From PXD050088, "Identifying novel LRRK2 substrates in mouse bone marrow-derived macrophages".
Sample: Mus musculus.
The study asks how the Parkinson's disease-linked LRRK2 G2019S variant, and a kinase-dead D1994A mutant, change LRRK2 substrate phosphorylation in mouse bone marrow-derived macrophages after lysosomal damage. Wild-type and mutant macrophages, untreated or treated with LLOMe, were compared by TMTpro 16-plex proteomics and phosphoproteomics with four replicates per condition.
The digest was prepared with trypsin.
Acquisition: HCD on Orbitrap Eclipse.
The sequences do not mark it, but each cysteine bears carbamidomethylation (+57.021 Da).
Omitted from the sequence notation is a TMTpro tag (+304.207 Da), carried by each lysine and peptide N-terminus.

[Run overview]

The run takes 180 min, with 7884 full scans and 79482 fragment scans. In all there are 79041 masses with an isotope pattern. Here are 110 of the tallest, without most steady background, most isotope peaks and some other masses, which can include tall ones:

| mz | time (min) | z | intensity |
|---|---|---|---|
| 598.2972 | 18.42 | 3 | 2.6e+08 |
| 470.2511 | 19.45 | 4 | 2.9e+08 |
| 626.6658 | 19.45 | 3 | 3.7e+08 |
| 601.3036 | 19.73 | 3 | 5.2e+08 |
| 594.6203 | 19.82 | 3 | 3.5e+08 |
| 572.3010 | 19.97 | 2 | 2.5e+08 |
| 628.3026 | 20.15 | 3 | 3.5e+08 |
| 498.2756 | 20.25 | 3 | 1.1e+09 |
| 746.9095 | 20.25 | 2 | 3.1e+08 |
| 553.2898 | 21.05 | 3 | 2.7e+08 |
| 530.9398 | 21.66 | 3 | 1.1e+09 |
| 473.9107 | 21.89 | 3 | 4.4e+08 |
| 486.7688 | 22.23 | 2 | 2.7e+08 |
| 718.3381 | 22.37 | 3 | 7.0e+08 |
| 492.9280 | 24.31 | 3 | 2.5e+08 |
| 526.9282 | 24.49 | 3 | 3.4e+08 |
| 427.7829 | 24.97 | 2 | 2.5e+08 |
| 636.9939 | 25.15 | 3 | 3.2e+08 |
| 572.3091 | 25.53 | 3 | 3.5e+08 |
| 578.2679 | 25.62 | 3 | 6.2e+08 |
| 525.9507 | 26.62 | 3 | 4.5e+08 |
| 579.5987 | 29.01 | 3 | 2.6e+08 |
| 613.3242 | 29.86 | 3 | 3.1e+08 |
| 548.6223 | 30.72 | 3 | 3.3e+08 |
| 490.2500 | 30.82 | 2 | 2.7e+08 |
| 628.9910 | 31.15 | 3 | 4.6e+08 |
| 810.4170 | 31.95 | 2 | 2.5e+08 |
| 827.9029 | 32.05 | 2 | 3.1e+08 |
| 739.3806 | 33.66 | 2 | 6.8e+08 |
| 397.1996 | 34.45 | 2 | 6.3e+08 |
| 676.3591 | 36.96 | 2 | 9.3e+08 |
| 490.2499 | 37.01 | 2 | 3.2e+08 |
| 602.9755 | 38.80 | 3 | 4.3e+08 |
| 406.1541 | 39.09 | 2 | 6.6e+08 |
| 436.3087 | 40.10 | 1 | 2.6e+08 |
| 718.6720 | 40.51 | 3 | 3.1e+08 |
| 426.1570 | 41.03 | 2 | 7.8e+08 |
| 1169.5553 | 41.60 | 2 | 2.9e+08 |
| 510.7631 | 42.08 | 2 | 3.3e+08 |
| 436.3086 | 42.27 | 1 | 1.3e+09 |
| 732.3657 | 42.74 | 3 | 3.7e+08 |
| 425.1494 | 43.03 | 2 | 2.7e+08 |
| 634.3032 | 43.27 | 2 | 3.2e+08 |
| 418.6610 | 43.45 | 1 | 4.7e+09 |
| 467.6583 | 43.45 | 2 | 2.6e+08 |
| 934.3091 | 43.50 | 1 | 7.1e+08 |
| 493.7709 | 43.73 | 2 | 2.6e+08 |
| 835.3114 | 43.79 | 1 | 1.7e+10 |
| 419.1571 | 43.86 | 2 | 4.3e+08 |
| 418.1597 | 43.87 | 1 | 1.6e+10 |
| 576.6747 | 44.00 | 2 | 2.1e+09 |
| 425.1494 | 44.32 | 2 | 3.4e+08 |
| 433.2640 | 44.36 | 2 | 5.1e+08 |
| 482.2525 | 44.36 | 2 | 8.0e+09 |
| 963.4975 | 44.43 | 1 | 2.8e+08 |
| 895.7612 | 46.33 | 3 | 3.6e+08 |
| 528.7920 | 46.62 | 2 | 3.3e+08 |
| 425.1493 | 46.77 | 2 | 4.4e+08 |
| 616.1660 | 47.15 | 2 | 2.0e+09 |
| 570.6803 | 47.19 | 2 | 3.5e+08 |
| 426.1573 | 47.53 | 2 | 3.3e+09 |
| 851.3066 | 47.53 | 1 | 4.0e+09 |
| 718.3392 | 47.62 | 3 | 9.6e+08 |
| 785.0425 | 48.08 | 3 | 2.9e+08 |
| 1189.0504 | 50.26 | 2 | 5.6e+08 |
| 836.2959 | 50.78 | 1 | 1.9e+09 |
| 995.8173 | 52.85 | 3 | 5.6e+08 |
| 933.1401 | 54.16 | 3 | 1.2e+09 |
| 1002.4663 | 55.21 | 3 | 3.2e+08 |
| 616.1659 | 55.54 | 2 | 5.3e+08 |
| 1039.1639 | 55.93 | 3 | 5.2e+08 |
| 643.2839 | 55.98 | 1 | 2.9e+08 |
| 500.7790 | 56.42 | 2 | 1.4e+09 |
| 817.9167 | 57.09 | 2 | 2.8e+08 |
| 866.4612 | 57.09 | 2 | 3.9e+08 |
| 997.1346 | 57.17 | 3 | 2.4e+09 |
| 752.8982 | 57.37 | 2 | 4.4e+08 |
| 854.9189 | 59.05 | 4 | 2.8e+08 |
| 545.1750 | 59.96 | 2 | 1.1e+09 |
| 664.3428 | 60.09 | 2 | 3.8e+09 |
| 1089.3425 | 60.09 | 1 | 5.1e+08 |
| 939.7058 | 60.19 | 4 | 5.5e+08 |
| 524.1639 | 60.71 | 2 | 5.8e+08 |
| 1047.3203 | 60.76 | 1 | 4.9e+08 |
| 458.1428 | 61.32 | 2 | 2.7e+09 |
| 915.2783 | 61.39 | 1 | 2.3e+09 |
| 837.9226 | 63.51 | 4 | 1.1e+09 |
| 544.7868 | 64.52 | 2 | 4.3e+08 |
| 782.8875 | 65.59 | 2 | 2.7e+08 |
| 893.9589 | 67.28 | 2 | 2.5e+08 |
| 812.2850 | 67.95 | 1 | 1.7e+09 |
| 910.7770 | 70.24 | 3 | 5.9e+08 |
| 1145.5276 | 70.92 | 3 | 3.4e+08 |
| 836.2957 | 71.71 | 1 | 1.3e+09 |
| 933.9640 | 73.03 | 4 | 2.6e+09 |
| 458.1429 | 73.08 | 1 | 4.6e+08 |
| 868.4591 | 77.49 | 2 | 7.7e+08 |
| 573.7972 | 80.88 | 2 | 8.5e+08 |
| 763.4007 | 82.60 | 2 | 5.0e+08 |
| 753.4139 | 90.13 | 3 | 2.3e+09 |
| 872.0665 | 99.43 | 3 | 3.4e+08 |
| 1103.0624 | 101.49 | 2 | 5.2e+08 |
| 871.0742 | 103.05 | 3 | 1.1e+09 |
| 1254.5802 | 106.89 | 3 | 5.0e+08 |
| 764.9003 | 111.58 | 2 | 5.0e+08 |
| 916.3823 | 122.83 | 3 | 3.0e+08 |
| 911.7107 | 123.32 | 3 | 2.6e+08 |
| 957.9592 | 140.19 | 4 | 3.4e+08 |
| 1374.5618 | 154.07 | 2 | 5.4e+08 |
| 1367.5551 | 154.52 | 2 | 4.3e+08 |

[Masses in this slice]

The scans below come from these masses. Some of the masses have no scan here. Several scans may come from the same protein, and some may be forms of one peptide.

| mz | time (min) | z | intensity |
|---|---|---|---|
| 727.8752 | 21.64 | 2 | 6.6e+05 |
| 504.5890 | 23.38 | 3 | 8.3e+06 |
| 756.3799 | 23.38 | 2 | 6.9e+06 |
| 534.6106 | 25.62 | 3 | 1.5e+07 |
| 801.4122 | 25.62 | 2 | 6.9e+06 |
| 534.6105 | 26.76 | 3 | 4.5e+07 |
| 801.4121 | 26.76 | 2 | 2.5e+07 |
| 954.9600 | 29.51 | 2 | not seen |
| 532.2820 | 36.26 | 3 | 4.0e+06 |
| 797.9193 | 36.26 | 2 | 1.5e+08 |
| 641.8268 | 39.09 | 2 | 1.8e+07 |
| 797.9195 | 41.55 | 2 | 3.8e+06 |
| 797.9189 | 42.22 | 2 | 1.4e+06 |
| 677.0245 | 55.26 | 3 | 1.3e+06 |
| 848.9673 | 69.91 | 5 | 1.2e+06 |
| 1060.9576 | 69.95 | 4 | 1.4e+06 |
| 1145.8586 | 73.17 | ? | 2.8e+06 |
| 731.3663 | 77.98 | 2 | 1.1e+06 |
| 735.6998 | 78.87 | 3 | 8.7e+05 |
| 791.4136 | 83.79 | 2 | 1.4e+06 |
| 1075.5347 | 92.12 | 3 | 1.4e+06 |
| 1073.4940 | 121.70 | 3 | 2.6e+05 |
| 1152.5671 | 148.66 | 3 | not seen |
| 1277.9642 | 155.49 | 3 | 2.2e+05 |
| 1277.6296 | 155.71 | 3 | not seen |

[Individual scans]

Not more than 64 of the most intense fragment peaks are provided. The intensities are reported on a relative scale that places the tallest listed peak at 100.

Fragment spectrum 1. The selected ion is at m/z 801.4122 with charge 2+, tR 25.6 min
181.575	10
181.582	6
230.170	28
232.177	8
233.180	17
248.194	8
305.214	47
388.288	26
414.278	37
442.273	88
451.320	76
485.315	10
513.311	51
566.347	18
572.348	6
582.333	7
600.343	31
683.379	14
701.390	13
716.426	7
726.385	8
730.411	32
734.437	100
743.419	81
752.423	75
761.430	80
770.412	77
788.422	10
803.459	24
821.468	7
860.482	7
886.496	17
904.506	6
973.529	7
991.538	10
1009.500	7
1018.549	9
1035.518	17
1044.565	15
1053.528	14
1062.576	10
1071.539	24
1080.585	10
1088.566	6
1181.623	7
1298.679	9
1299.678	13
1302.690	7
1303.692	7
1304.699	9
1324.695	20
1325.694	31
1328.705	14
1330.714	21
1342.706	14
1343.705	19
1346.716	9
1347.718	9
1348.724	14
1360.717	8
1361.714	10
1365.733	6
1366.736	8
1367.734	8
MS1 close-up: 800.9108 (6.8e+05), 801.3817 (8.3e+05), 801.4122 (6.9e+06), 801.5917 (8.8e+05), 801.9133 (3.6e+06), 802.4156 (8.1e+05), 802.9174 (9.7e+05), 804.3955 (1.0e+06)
Peak identities: 451.320: y1 +K | 566.347: y2 +D | 734.437: y4 +PA | 442.273: b1 +H | 513.311: b2 +A | 600.343: b3 +S | 701.390: b4 +T | 716.426: y4-H2O | 803.459: y5-H3PO4 | 904.506: y6-H3PO4 | 991.538: y7-H3PO4 | 1062.576: y8-H3PO4 | 582.333: b3-H2O | 683.379: b4-H2O | 770.412: b5-H3PO4 | 1053.528: b8-H3PO4 | 414.278: a1 | 485.315: a2 | 572.348: a3 | 752.423: prec-H3PO4 2+ | 305.214: intact tag
Best match: HASTS(ph)PADK
Confidence: 98%

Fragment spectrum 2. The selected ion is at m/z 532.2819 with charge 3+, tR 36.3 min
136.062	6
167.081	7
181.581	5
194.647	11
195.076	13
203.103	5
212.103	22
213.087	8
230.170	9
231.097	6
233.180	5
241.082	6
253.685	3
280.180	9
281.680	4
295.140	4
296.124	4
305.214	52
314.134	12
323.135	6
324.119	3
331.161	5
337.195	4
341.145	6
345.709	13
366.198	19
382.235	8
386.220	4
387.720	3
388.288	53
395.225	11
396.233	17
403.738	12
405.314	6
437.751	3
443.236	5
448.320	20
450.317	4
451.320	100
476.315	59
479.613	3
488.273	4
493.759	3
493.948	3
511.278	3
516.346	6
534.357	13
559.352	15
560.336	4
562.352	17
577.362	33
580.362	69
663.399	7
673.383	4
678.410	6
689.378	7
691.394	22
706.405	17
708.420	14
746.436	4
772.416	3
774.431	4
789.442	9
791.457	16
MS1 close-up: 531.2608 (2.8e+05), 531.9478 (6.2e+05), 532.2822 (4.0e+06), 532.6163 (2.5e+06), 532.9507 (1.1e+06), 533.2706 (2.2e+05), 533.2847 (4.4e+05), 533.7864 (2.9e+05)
Peak identities: 451.320: y1 +K | 562.352: b3 +ASV | 791.457: b5 +QT | 577.362: y3-H3PO4 | 706.405: y4-H3PO4 | 673.383: b4-NH3 | 774.431: b5-NH3 | 534.357: a3 | 305.214: intact tag
Best match: ASVQTEGS(ph)K
Confidence: 99%

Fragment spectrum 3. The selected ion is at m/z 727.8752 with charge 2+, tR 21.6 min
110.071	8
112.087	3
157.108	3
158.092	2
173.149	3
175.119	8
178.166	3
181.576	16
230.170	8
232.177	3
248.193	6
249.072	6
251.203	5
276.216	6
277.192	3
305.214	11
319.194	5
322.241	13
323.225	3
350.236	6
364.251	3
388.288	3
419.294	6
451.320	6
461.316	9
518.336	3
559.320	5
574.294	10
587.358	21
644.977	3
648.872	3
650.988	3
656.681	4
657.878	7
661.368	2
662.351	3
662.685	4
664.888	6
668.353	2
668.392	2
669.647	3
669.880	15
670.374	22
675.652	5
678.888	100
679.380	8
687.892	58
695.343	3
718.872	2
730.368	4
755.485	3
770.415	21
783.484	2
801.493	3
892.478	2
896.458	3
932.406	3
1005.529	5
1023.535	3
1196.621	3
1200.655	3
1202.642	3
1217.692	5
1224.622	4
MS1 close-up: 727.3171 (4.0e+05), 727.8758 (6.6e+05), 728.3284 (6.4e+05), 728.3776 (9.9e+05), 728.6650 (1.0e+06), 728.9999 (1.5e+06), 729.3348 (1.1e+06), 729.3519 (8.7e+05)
Peak identities: 175.119: y1 +R | 574.294: y6 | 770.415: y8 +PV | 461.316: b1 +R | 518.336: b2 +G | 157.108: y1-H2O | 158.092: y1-NH3 | 896.458: y10-H3PO4 | 587.358: b3-H3PO4 | 783.484: b5-H3PO4 | 678.888: prec-H3PO4 2+ | 718.872: prec-H2O 2+ | 112.087: Imm-R-NH3 | 305.214: intact tag
Best match: RGS(ph)PVPASSGR
Confidence: 99%

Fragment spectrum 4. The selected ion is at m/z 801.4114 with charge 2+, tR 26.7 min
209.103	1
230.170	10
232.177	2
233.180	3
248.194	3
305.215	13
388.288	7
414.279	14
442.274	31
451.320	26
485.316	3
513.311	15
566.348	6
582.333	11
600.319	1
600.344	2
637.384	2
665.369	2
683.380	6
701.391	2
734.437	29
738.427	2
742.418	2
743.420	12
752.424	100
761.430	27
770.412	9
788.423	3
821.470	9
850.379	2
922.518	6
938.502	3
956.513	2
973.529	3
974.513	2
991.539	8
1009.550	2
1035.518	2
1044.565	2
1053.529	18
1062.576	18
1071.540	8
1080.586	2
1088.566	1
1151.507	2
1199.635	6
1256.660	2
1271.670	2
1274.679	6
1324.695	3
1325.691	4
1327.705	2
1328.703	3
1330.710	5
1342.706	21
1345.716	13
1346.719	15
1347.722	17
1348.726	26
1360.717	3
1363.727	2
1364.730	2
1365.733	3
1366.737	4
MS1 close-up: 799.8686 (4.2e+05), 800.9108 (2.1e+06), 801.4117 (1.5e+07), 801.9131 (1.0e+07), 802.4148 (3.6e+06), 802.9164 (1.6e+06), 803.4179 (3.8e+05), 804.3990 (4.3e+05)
The same precursor as scan 1. A modification may sit on another residue here, which would move the fragments between the two sites. Shared peaks include scan 1's b1, b2, y1, y2 and y4.
Peak identities: 451.320: y1 +K | 566.348: y2 +D | 637.384: y3 +A | 734.437: y4 +P | 821.470: y5 +S | 922.518: y6 +T | 442.274: b1 +H | 513.311: b2 +A | 1151.507: b8 | 991.539: y7-H3PO4 | 1062.576: y8-H3PO4 | 582.333: b3-H3PO4 | 683.380: b4-H3PO4 | 770.412: b5-H3PO4 | 850.379: b5-H2O | 938.502: b7-H3PO4 | 1053.529: b8-H3PO4 | 414.279: a1 | 485.316: a2 | 752.424: prec-H3PO4 2+ | 305.215: intact tag
Best match: HAS(ph)TSPADK
Confidence: 60%
Runners-up: HASTS(ph)PADK [25%]; HAST(ph)SPADK [10%]
The site of the modification is ambiguous.

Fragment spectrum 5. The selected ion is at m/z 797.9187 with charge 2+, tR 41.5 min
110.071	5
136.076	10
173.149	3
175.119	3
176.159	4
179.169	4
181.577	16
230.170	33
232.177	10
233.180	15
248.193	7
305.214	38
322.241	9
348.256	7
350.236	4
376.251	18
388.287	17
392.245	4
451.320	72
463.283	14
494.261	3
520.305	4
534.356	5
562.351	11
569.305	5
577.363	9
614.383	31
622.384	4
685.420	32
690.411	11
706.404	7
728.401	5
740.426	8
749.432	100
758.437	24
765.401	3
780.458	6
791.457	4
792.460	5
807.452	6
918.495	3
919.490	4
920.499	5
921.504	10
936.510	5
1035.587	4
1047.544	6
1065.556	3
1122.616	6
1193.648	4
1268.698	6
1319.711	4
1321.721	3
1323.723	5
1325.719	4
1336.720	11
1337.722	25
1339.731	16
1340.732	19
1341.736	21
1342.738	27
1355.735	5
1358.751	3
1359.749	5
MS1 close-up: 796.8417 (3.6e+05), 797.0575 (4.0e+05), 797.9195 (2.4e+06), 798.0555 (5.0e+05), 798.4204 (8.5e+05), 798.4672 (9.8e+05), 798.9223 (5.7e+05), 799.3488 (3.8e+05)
The same neutral mass as scan 2, in a different charge state, but 5 min later. The peaks in common include scan 2's b3, b5 and y1.
Peak identities: 451.320: y1 +K | 376.251: b1 +A | 463.283: b2 +S | 562.351: b3 +V | 690.411: b4 +Q | 791.457: b5 +T | 920.499: b6 +E | 577.363: y3-H3PO4 | 706.404: y4-H3PO4 | 807.452: y5-H3PO4 | 348.256: a1 | 534.356: a3 | 305.214: intact tag
Best match: ASVQTEGS(ph)K
Confidence: 99%

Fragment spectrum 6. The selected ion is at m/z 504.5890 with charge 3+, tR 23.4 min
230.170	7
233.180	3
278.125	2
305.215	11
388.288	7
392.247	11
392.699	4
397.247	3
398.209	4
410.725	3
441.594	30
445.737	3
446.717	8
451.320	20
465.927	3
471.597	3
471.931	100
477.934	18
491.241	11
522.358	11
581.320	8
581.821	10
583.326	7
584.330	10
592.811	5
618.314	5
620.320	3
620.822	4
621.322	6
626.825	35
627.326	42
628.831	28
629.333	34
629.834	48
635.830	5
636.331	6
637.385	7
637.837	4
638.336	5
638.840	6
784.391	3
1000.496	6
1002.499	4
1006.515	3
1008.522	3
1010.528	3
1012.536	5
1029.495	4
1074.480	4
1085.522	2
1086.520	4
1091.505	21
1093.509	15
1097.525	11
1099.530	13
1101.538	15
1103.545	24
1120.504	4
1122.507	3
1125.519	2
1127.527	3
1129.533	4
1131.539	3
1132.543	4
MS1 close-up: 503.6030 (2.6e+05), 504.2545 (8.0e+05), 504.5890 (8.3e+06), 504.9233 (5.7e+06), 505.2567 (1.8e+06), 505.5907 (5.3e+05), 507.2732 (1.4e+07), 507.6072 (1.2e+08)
Peak identities: 451.320: y1 +K | 522.358: y2 +A | 637.385: y3 +D | 397.247: y4 2+ +R | 392.247: b1 +S | 446.717: b5-H3PO4 2+ | 471.931: prec-H3PO4 3+ | 305.215: intact tag
Best match: SCS(ph)RDAK
Confidence: 95%

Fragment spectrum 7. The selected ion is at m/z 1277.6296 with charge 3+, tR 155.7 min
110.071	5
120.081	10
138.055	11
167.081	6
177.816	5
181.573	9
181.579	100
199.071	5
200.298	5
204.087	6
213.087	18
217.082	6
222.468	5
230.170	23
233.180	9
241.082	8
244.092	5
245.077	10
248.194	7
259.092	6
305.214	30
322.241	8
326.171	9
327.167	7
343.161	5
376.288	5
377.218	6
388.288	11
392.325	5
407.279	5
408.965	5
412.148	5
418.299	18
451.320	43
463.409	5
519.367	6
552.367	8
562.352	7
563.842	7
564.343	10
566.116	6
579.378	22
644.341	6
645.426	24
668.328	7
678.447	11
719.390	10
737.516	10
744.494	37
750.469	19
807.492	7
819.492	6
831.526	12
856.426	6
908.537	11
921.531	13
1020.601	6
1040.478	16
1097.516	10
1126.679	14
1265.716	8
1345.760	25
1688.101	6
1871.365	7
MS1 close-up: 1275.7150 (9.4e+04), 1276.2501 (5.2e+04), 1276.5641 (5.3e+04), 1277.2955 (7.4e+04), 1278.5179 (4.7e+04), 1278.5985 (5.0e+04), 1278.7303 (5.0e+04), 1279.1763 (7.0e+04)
Peak identities: 451.320: y1 +K | 579.378: y2 +Q | 678.447: y3 +V | 807.492: y4 +E | 921.531: y5 +N | 1020.601: y6 +V | 1345.760: y9 +PDI | 418.299: b1 +L | 645.426: b3 +QV | 744.494: b4 +V | 831.526: b5 +S | 562.352: y2-NH3 | 244.092: int EGG | 326.171: int PDI | 343.161: int VNE | 668.328: int PDIVNE | 305.214: intact tag
Best match: LQVVSES(ph)EEEGGADEEEALVPDIVNEVQK picked at isotope +1
Confidence: 90%

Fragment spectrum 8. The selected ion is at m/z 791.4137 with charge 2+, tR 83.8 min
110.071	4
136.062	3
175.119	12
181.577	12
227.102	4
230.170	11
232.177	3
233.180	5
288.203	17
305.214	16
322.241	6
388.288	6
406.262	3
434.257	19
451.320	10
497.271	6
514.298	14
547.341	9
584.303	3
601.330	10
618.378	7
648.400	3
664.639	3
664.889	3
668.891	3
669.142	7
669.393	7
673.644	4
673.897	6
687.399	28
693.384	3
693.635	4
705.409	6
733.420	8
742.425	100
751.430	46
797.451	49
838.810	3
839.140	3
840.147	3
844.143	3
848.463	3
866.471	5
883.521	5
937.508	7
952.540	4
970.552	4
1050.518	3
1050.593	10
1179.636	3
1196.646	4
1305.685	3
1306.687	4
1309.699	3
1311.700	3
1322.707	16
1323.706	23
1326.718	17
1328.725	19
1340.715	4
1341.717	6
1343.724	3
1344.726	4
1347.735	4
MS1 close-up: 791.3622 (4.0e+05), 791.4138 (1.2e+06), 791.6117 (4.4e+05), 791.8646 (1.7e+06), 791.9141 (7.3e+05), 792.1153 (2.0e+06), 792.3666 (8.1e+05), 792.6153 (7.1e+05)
Peak identities: 175.119: y1 +R | 288.203: y2 +L | 514.298: y4 +PE | 601.330: y5 +S | 797.451: y7 +PV | 434.257: b1 +E | 547.341: b2 +L | 618.378: b3 +A | 497.271: y4-NH3 | 584.303: y5-NH3 | 866.471: y8-H3PO4 | 937.508: y9-H3PO4 | 1050.593: y10-H3PO4 | 687.399: b4-H3PO4 | 883.521: b6-H3PO4 | 970.552: b7-H3PO4 | 1050.518: b7-H2O | 1196.646: b9-H3PO4 | 406.262: a1 | 742.425: prec-H3PO4 2+ | 227.102: int PE | 305.214: intact tag
Best match: ELAS(ph)PVSPELR
Confidence: 99%

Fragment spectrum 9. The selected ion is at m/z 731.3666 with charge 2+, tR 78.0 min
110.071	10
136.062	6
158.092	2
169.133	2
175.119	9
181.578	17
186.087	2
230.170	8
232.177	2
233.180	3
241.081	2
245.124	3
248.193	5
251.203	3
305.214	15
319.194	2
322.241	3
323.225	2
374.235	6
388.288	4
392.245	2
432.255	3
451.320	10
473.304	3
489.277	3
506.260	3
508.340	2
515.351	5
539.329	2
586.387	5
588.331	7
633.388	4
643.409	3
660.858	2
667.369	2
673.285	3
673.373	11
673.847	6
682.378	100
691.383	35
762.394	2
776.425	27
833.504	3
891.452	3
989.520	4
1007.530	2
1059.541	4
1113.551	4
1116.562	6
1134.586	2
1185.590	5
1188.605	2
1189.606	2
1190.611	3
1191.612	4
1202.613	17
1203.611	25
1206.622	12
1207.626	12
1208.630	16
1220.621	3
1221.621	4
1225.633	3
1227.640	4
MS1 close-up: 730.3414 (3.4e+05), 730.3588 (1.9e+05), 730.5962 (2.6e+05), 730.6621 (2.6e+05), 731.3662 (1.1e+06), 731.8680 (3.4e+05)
Peak identities: 175.119: y1 +R | 432.255: y4 +GLS | 489.277: y5 +G | 776.425: y8 +SSL | 891.452: y9 +D | 158.092: y1-NH3 | 245.124: y2-NH3 | 473.304: b2-H3PO4 | 588.331: b3-H3PO4 | 762.394: b5-H3PO4 | 989.520: b8-H3PO4 | 682.378: prec-H3PO4 2+ | 305.214: intact tag
Best match: S(ph)VDSSLGGLSR
Confidence: 99%

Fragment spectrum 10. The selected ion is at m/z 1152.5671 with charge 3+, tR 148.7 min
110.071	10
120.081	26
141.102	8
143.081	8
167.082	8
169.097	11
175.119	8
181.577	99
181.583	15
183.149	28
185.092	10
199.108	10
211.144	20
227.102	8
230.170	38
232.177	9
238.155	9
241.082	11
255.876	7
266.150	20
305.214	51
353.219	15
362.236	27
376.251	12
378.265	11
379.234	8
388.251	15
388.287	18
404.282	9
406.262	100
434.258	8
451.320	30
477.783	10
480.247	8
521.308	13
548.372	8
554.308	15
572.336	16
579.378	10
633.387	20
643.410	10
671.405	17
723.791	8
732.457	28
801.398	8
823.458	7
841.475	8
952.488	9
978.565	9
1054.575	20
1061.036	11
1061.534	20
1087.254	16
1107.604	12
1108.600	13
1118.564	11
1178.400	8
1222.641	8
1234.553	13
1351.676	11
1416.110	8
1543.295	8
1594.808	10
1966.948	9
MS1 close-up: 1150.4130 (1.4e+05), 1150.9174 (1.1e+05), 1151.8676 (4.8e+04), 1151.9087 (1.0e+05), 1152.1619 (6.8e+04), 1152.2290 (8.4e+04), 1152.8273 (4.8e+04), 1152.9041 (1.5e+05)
Peak identities: 451.320: y1 +K | 579.378: y2 +Q | 978.565: y6 | 1107.604: y7 +E | 554.308: y7 2+ | 1222.641: y8 +D | 1351.676: y9 +E | 1061.036: y16 2+ | 406.262: b1 +T | 572.336: b3-H3PO4 | 671.405: b4-H3PO4 | 378.265: a1 | 305.214: intact tag | 1061.534: y16 2+ M+1 | 1108.600: y7 M+1
Best match: TPS(ph)VTS(ph)LALPTTVEELEDEGARDQK picked at isotope +1
Confidence: 50%
Runners-up: TPS(ph)VT(ph)SLALPTTVEELEDEGARDQK picked at isotope +1 [25%]
The site of the modification is ambiguous.

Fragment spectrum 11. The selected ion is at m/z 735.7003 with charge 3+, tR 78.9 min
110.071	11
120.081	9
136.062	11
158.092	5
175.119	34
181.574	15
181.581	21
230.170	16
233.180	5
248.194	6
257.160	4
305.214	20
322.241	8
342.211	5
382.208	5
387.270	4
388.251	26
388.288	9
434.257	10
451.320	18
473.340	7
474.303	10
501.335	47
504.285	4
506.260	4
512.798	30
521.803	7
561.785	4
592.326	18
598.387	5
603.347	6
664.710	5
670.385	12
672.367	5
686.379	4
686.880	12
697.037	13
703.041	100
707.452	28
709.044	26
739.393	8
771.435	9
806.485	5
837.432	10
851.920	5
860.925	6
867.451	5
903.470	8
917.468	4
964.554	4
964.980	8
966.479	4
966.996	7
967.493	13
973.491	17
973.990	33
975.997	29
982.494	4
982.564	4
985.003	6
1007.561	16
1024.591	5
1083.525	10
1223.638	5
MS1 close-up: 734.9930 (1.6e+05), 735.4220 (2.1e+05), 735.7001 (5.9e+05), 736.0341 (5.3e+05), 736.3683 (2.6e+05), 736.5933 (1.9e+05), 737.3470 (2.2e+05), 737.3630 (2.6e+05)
Peak identities: 175.119: y1 +R | 387.270: y3 +LV | 474.303: y4 +S | 603.347: y5 +E | 561.785: y9 2+ | 434.257: b1 +E | 592.326: b3 +SA | 739.393: b4 +F | 867.451: b5 +Q | 1083.525: b7 +SE | 158.092: y1-NH3 | 257.160: y2-NH3 | 672.367: y6-H3PO4 | 771.435: y7-H3PO4 | 1024.591: y9-H3PO4 | 512.798: y9-H3PO4 2+ | 837.432: y15-H3PO4 2+ | 860.925: b13-H3PO4 2+ | 917.468: b14-H3PO4 2+ | 966.996: b15-H3PO4 2+ | 703.041: prec-H3PO4 3+ | 120.081: Imm-F | 305.214: intact tag | 967.493: b15-H3PO4 2+ M+1
Best match: ESAFQSEPRVS(ph)ESLVR
Confidence: 98%

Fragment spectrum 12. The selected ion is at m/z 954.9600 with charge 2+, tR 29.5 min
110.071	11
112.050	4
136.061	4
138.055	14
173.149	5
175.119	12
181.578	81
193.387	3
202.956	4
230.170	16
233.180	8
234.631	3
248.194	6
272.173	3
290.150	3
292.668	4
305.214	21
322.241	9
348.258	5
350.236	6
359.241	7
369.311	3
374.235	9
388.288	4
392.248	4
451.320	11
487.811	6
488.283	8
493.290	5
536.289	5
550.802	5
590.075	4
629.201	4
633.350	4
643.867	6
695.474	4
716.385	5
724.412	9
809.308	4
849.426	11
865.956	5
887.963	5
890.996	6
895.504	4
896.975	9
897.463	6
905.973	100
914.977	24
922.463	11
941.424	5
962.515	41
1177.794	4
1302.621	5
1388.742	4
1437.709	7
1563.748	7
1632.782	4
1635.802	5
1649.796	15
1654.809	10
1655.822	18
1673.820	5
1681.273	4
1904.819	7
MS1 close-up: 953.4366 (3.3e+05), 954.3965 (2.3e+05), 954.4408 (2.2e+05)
Peak identities: 175.119: y1 +R | 359.241: y3 +LA | 488.283: y4 +E | 724.412: y6 +HV | 962.515: y8 +TH | 1437.709: y13 | 633.350: b4-H3PO4 | 849.426: b6-H3PO4 | 905.973: prec-H3PO4 2+ | 110.071: Imm-H | 305.214: intact tag
Best match: S(ph)TSATDTHHVELAR
Confidence: 60%
Runners-up: STS(ph)ATDTHHVELAR [35%]
The site of the modification is ambiguous.

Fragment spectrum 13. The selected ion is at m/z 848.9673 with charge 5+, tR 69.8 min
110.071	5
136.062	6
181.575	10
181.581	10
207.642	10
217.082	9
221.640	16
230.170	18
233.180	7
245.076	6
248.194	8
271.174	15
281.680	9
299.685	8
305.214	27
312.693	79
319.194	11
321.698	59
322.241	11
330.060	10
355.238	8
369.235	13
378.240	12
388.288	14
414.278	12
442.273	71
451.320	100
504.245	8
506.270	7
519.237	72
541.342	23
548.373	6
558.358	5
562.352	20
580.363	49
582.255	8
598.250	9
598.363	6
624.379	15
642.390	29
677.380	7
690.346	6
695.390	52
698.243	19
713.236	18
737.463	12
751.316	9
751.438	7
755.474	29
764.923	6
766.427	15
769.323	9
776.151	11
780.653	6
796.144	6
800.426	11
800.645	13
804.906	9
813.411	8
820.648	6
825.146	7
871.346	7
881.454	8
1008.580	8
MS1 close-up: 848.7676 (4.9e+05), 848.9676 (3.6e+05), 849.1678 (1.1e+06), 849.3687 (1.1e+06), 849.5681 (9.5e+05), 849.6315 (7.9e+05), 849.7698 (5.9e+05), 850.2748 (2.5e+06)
Peak identities: 451.320: y1 +K | 580.363: y2 +E | 695.390: y3 +D | 766.427: y4 +A | 881.454: y5 +D | 442.273: b1 +H | 221.640: b1 2+ | 541.342: b2 +V | 271.174: b2 2+ | 642.390: b3 +T | 321.698: b3 2+ | 755.474: b4 +L | 378.240: b4 2+ | 562.352: y2-H2O | 281.680: y2-H2O 2+ | 677.380: y3-H2O | 624.379: b3-H2O | 312.693: b3-H2O 2+ | 737.463: b4-H2O | 369.235: b4-H2O 2+ | 1008.580: b7-H3PO4 | 414.278: a1 | 217.082: int DE-CO | 245.076: int DE | 110.071: Imm-H | 305.214: intact tag
Best match: HVTLPSS(ph)PRS(ph)NT(ph)PM(ox)GDKDDDDDDDADEK
Confidence: 60%
Runners-up: HVTLPS(ph)SPRS(ph)NT(ph)PM(ox)GDKDDDDDDDADEK [10%]; HVTLPS(ph)S(ph)PRSNT(ph)PM(ox)GDKDDDDDDDADEK [5%]
The site of the modification is ambiguous.

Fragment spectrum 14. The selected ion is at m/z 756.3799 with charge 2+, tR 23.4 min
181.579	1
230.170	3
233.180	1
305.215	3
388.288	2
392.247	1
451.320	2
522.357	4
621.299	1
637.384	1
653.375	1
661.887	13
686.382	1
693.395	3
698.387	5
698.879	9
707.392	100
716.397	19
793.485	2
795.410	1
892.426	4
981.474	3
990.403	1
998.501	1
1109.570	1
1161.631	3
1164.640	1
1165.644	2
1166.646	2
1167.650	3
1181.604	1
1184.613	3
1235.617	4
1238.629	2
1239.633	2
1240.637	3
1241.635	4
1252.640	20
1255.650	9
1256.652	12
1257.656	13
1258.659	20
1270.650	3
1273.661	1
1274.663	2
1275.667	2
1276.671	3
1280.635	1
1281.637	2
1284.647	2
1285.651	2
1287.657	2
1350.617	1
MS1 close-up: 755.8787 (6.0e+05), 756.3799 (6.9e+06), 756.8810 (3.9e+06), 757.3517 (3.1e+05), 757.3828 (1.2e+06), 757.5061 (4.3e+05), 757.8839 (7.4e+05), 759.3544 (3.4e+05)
The same neutral mass as scan 6, at another charge and at about the same time. Recurring here: scan 6's b1, y1, y2 and y3.
Peak identities: 451.320: y1 +K | 522.357: y2 +A | 637.384: y3 +D | 793.485: y4 +R | 392.247: b1 +S | 990.403: b5 | 621.299: b3-H3PO4 | 892.426: b5-H3PO4 | 707.392: prec-H3PO4 2+ | 305.215: intact tag
Best match: SCS(ph)RDAK
Confidence: 95%

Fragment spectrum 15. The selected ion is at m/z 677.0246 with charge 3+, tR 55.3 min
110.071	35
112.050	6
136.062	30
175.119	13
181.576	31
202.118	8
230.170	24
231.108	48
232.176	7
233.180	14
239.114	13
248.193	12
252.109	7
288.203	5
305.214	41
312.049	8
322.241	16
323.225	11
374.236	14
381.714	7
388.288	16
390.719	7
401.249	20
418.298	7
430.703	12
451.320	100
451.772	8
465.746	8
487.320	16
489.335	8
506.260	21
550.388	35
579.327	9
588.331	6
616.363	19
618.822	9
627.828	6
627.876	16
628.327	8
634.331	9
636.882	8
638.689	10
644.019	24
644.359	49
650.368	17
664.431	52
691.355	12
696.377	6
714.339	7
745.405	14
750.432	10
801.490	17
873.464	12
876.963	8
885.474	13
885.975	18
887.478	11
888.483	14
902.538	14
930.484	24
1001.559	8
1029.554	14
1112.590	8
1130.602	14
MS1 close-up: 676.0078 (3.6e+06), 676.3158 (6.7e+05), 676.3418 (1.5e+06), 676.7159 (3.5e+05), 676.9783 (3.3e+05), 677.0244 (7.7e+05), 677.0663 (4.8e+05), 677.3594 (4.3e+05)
Peak identities: 451.320: y1 +K | 550.388: y2 +V | 664.431: y3 +N | 801.490: y4 +H | 401.249: y4 2+ | 902.538: y5 +T | 451.772: y5 2+ | 714.339: b3 +S(ph)LE | 487.320: b2-H3PO4 | 616.363: b3-H3PO4 | 745.405: b4-H3PO4 | 873.464: b5-H3PO4 | 930.484: b6-H3PO4 | 1029.554: b7-H3PO4 | 1130.602: b8-H3PO4 | 634.331: b9-H3PO4 2+ | 691.355: b10-H3PO4 2+ | 239.114: int TH | 252.109: int HN | 110.071: Imm-H | 305.214: intact tag
Best match: S(ph)LEEQGVTHNVK
Confidence: 99%

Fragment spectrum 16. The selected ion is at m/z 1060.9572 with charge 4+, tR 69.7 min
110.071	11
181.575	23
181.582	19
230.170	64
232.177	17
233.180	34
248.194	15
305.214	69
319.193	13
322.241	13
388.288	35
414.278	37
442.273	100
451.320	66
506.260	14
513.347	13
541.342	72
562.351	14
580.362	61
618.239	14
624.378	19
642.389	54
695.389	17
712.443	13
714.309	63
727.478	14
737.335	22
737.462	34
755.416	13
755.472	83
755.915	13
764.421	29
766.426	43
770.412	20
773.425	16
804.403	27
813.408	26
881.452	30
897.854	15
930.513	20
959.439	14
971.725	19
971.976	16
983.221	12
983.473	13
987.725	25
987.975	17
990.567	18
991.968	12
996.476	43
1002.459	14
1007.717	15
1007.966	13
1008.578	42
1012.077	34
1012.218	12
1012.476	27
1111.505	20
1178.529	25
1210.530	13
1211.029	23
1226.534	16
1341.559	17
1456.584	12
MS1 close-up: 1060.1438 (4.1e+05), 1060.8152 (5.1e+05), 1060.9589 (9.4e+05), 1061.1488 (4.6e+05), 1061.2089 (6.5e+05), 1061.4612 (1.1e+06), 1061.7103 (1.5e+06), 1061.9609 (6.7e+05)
Peak identities: 451.320: y1 +K | 580.362: y2 +E | 695.389: y3 +D | 766.426: y4 +A | 881.452: y5 +D | 996.476: y6 +D | 1111.505: y7 +D | 1226.534: y8 +D | 1341.559: y9 +D | 1456.584: y10 +D | 1002.459: y12 2+ +KD | 1210.530: y16 2+ | 442.273: b1 +H | 541.342: b2 +V | 642.389: b3 +T | 755.472: b4 +L | 562.351: y2-H2O | 1178.529: y16-CH4SO 2+ | 624.378: b3-H2O | 737.462: b4-H2O | 1008.578: b7-H3PO4 | 414.278: a1 | 513.347: a2 | 727.478: a4 | 110.071: Imm-H | 305.214: intact tag | 1211.029: y16 2+ M+1
Best match: HVTLPSS(ph)PRS(ph)NT(ph)PM(ox)GDKDDDDDDDADEK
Confidence: 75%
Runners-up: HVTLPS(ph)S(ph)PRSNT(ph)PM(ox)GDKDDDDDDDADEK [10%]; HVTLPS(ph)SPRS(ph)NT(ph)PM(ox)GDKDDDDDDDADEK [5%]
The site of the modification is ambiguous.

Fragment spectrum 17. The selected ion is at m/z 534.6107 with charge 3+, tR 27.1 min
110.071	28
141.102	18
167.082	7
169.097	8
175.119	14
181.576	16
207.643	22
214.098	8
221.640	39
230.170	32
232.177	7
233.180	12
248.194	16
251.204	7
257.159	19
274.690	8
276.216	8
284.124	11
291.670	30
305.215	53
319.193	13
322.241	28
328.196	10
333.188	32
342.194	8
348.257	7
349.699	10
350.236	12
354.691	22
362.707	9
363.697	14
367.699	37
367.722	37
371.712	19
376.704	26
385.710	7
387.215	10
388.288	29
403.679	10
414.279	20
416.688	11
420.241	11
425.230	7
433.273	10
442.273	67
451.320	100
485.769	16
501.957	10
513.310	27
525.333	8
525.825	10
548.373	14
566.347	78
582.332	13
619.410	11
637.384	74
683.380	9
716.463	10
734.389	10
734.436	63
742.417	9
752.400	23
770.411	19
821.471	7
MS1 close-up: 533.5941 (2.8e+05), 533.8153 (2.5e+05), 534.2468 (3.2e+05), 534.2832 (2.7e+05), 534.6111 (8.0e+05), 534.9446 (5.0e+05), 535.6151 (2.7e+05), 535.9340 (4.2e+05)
The same neutral mass as scan 1, at another charge. A modification may sit on another residue here, which would move the fragments between the two sites. Recurring here: scan 1's b1, b2, y1, y2 and y4.
Peak identities: 451.320: y1 +K | 566.347: y2 +D | 637.384: y3 +A | 319.193: y3 2+ | 734.436: y4 +P | 367.722: y4 2+ | 821.471: y5 +S | 442.273: b1 +H | 221.640: b1 2+ | 513.310: b2 +A | 257.159: b2 2+ | 582.332: b3-H3PO4 | 291.670: b3-H3PO4 2+ | 683.380: b4-H3PO4 | 342.194: b4-H3PO4 2+ | 770.411: b5-H3PO4 | 385.710: b5-H3PO4 2+ | 414.279: a1 | 501.957: prec-H3PO4 3+ | 141.102: int PA-CO | 169.097: int PA | 284.124: int PAD | 110.071: Imm-H | 305.215: intact tag
Best match: HAS(ph)TSPADK
Confidence: 98%

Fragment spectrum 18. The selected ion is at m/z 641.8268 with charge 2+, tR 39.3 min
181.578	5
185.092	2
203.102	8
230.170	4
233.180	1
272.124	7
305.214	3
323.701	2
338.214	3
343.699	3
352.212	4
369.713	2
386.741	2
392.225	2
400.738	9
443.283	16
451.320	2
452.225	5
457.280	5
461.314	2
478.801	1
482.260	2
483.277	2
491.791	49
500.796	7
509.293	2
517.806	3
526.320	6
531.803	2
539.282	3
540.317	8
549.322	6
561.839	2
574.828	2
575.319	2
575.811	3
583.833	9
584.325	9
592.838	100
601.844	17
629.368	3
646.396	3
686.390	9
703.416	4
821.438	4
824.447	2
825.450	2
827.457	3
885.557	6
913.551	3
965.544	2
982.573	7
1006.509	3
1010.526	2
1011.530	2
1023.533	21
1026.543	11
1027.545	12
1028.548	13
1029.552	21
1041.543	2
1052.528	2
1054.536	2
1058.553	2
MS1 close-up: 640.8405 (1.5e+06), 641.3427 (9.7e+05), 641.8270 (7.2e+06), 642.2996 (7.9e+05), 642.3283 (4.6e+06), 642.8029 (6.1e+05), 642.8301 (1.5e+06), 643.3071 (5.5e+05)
Peak identities: 203.102: y2 +PS | 461.314: b1 +R | 646.396: b3 +AN | 703.416: b4 +G | 352.212: b4 2+ | 400.738: b5 2+ +P | 913.551: b6 +L | 457.280: b6 2+ | 185.092: y2-H2O | 272.124: y3-H3PO4 | 482.260: y5-H3PO4 | 539.282: y6-H3PO4 | 629.368: b3-NH3 | 686.390: b4-NH3 | 343.699: b4-NH3 2+ | 392.225: b5-NH3 2+ | 982.573: b7-H3PO4 | 491.791: b7-H3PO4 2+ | 540.317: b8-H3PO4 2+ | 885.557: a6 | 592.838: prec-H3PO4 2+ | 305.214: intact tag
Best match: RANGPLS(ph)PS
Confidence: 99%

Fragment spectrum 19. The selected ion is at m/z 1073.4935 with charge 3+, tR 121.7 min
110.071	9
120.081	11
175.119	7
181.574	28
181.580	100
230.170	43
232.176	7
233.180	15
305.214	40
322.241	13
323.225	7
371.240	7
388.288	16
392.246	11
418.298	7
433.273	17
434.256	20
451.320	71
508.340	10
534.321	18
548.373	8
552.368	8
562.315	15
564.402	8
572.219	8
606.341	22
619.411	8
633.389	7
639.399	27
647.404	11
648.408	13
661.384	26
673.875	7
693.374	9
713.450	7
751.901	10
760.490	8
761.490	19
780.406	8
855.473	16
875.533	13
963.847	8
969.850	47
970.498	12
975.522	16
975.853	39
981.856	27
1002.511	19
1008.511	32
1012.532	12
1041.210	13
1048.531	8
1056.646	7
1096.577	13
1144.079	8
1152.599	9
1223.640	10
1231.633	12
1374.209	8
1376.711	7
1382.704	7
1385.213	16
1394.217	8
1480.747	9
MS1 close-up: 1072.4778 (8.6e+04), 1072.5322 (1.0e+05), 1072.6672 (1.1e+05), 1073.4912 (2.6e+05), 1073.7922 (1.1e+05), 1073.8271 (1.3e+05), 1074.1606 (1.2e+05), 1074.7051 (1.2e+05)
Peak identities: 451.320: y1 +K | 552.368: y2 +T | 639.399: y3 +S | 855.473: y5 +TD | 970.498: y6 +D | 392.246: b1 +S | 606.341: b3 +VD | 693.374: b4 +S | 780.406: b5 +S | 1152.599: y8-H3PO4 | 1223.640: y9-H3PO4 | 305.214: intact tag
Best match: SVDSSLGGLS(ph)RS(ph)STVAS(ph)LDTDSTK
Confidence: 30%
Runners-up: SVDSSLGGLS(ph)RSS(ph)TVAS(ph)LDTDSTK [25%]; SVDSSLGGLSRS(ph)S(ph)TVAS(ph)LDTDSTK [25%]
The site of the modification is ambiguous.

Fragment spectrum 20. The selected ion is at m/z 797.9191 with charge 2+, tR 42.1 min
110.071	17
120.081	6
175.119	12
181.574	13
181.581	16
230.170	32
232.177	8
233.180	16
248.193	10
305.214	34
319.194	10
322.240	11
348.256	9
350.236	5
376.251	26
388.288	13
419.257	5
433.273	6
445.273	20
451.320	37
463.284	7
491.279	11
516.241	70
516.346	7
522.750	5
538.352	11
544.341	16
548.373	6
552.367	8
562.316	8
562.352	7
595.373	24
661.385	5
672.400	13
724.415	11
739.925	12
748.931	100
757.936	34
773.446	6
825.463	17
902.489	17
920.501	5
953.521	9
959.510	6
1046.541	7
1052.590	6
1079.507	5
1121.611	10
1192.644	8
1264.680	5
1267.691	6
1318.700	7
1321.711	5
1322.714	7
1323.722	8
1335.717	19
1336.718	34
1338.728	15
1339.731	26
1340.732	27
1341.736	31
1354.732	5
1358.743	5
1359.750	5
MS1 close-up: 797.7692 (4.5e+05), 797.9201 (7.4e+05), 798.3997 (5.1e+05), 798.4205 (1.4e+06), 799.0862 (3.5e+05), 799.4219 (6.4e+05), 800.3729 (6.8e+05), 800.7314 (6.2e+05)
Peak identities: 451.320: y1 +K | 538.352: y2 +S | 595.373: y3 +G | 724.415: y4 +E | 825.463: y5 +T | 953.521: y6 +Q | 1052.590: y7 +V | 376.251: b1 +A | 1121.611: y8-H3PO4 | 445.273: b2-H3PO4 | 544.341: b3-H3PO4 | 672.400: b4-H3PO4 | 773.446: b5-H3PO4 | 902.489: b6-H3PO4 | 959.510: b7-H3PO4 | 1046.541: b8-H3PO4 | 348.256: a1 | 748.931: prec-H3PO4 2+ | 305.214: intact tag
Best match: AS(ph)VQTEGSK
Confidence: 99%

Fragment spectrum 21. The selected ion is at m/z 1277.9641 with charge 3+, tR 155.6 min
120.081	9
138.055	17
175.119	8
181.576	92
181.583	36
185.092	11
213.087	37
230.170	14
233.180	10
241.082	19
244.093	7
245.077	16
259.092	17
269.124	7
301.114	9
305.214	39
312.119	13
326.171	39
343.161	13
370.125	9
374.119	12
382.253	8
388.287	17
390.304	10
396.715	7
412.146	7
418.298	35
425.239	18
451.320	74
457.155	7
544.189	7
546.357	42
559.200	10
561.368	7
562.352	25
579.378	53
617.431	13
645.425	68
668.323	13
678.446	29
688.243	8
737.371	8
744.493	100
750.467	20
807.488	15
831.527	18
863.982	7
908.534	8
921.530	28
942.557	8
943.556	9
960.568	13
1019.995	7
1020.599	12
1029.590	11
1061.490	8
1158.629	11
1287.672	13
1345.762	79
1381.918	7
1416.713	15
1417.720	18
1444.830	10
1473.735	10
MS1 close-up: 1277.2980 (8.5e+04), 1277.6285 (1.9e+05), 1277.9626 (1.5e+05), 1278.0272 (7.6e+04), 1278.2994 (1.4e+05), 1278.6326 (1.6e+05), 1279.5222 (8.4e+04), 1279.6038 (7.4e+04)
Peak identities: 451.320: y1 +K | 579.378: y2 +Q | 678.446: y3 +V | 807.488: y4 +E | 921.530: y5 +N | 1020.599: y6 +V | 1345.762: y9 +PDI | 1444.830: y10 +V | 418.298: b1 +L | 546.357: b2 +Q | 645.425: b3 +V | 744.493: b4 +V | 831.527: b5 +S | 960.568: b6 +E | 561.368: y2-H2O | 562.352: y2-NH3 | 942.557: b6-H2O | 1029.590: b7-H3PO4 | 1158.629: b8-H3PO4 | 1287.672: b9-H3PO4 | 1416.713: b10-H3PO4 | 1473.735: b11-H3PO4 | 390.304: a1 | 617.431: a3 | 185.092: int PD-CO | 213.087: int PD | 241.082: int EE-H2O | 244.093: int NE | 245.077: int DE | 259.092: int EE | 301.114: int GGAD | 326.171: int PDI | 343.161: int VNE | 374.119: int DEE | 425.239: int LVPD | 668.323: int PDIVNE | 305.214: intact tag | 943.556: b6-H2O M+1 | 1417.720: b10-H3PO4 M+1
Best match: LQVVSES(ph)EEEGGADEEEALVPDIVNEVQK picked at isotope +2
Confidence: 99%

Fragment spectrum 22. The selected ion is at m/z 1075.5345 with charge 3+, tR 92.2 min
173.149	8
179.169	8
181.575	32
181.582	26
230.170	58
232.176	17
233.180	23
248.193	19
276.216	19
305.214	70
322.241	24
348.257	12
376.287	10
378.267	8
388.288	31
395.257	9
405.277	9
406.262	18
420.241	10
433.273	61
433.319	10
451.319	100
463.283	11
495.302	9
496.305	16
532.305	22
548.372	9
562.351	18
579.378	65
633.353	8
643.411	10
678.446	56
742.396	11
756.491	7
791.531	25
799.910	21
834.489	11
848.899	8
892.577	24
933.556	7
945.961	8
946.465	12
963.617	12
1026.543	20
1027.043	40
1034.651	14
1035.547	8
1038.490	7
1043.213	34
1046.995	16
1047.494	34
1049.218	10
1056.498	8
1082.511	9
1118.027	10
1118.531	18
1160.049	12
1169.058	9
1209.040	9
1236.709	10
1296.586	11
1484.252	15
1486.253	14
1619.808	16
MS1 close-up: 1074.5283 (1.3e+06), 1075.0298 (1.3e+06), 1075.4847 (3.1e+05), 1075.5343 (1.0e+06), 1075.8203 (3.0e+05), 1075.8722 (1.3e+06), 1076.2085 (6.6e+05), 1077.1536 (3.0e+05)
Peak identities: 451.319: y1 +K | 579.378: y2 +Q | 678.446: y3 +V | 791.531: y4 +I | 892.577: y5 +T | 963.617: y6 +A | 1034.651: y7 +A | 1236.709: y9 +SD | 406.262: b1 +T | 463.283: b2 +G | 848.899: b10 2+ | 562.351: y2-NH3 | 532.305: b3-H3PO4 | 633.353: b4-H3PO4 | 742.396: b9-H3PO4 2+ | 799.910: b10-H3PO4 2+ | 945.961: b12-H3PO4 2+ | 1046.995: b14-H3PO4 2+ | 1082.511: b15-H3PO4 2+ | 1118.027: b16-H3PO4 2+ | 378.267: a1 | 305.214: intact tag | 946.465: b12-H3PO4 2+ M+1 | 1047.494: b14-H3PO4 2+ M+1 | 1118.531: b16-H3PO4 2+ M+1
Best match: TGS(ph)TSSKEDDYESDAATIVQK
Confidence: 75%
Runners-up: TGSTS(ph)SKEDDYESDAATIVQK [10%]; TGST(ph)SSKEDDYESDAATIVQK [10%]
The site of the modification is ambiguous.

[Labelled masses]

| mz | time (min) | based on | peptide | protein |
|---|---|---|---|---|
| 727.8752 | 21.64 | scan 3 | RGS(ph)PVPASSGR | Rps6ka4 |
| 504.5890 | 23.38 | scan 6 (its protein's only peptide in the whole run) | SCS(ph)RDAK | Utp14a (rests on one peptide) |
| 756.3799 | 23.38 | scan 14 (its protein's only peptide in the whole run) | SCS(ph)RDAK | Utp14a (rests on one peptide) |
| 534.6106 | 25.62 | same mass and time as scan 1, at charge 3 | HASTS(ph)PADK | Ubr4 |
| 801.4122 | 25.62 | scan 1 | HASTS(ph)PADK | Ubr4 |
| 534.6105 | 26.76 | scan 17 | HAS(ph)TSPADK | Ubr4 |
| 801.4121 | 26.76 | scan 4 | HAS(ph)TSPADK (site uncertain) | Ubr4 |
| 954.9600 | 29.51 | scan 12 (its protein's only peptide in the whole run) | S(ph)TSATDTHHVELAR (site uncertain) | Bckdk (rests on one peptide) |
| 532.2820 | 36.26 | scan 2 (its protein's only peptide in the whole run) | ASVQTEGS(ph)K | Parp3 (rests on one peptide) |
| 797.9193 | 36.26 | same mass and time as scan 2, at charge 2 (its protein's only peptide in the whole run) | ASVQTEGS(ph)K | Parp3 (rests on one peptide) |
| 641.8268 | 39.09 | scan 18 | RANGPLS(ph)PS | Rps6ka4 |
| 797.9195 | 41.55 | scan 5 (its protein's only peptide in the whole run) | ASVQTEGS(ph)K | Parp3 (rests on one peptide) |
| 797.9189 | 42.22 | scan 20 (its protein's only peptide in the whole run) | AS(ph)VQTEGSK | Parp3 (rests on one peptide) |
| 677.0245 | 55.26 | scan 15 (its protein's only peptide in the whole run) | S(ph)LEEQGVTHNVK | Nub1 (rests on one peptide) |
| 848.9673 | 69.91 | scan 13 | HVTLPSS(ph)PRS(ph)NT(ph)PM(ox)GDKDDDDDDDADEK (uncertain) | Ubr4, if the peptide is right |
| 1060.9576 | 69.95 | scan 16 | HVTLPSS(ph)PRS(ph)NT(ph)PM(ox)GDKDDDDDDDADEK (site uncertain) | Ubr4 |
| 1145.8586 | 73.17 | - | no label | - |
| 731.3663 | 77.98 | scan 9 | S(ph)VDSSLGGLSR | Itgb1bp1 |
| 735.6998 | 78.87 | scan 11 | ESAFQSEPRVS(ph)ESLVR | Ubr4 |
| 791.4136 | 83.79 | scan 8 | ELAS(ph)PVSPELR | Ubr4 |
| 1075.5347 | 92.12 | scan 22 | TGS(ph)TSSKEDDYESDAATIVQK (site uncertain) | Ubr4 |
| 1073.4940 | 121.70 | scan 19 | SVDSSLGGLS(ph)RS(ph)STVAS(ph)LDTDSTK (only a guess) | Itgb1bp1, if the peptide is right |
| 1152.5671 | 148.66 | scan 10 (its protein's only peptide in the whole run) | TPS(ph)VTS(ph)LALPTTVEELEDEGARDQK picked at isotope +1 (uncertain) | Utp14a, if the peptide is right (rests on one peptide) |
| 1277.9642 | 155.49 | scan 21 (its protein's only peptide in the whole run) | LQVVSES(ph)EEEGGADEEEALVPDIVNEVQK picked at isotope +2 | Utp14a (rests on one peptide) |
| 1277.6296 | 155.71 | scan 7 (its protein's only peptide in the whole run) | LQVVSES(ph)EEEGGADEEEALVPDIVNEVQK picked at isotope +1 | Utp14a (rests on one peptide) |

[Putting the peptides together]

- Scans 1, 4, 8, 11, 16, 17 and 22: 5 peptides of E3 ubiquitin-protein ligase UBR4 (Ubr4, A2AN08). These scans cover residues 175-185, 360-380, 1741-1765 and 2710-2737 of its 5180 residues. Scan 13 may belong here too.
- Scans 3 and 18: 2 peptides of Ribosomal protein S6 kinase alpha-4 (Rps6ka4, Q9Z2B9). These scans cover residues 743-753 and 765-773 of its 773 residues.
- Scans 6, 7, 14 and 21: 2 peptides of U3 small nucleolar RNA-associated protein 14 homolog A (Utp14a, Q640M1). These scans cover residues 337-365 and 377-383 of its 767 residues. Scan 10 may belong here too.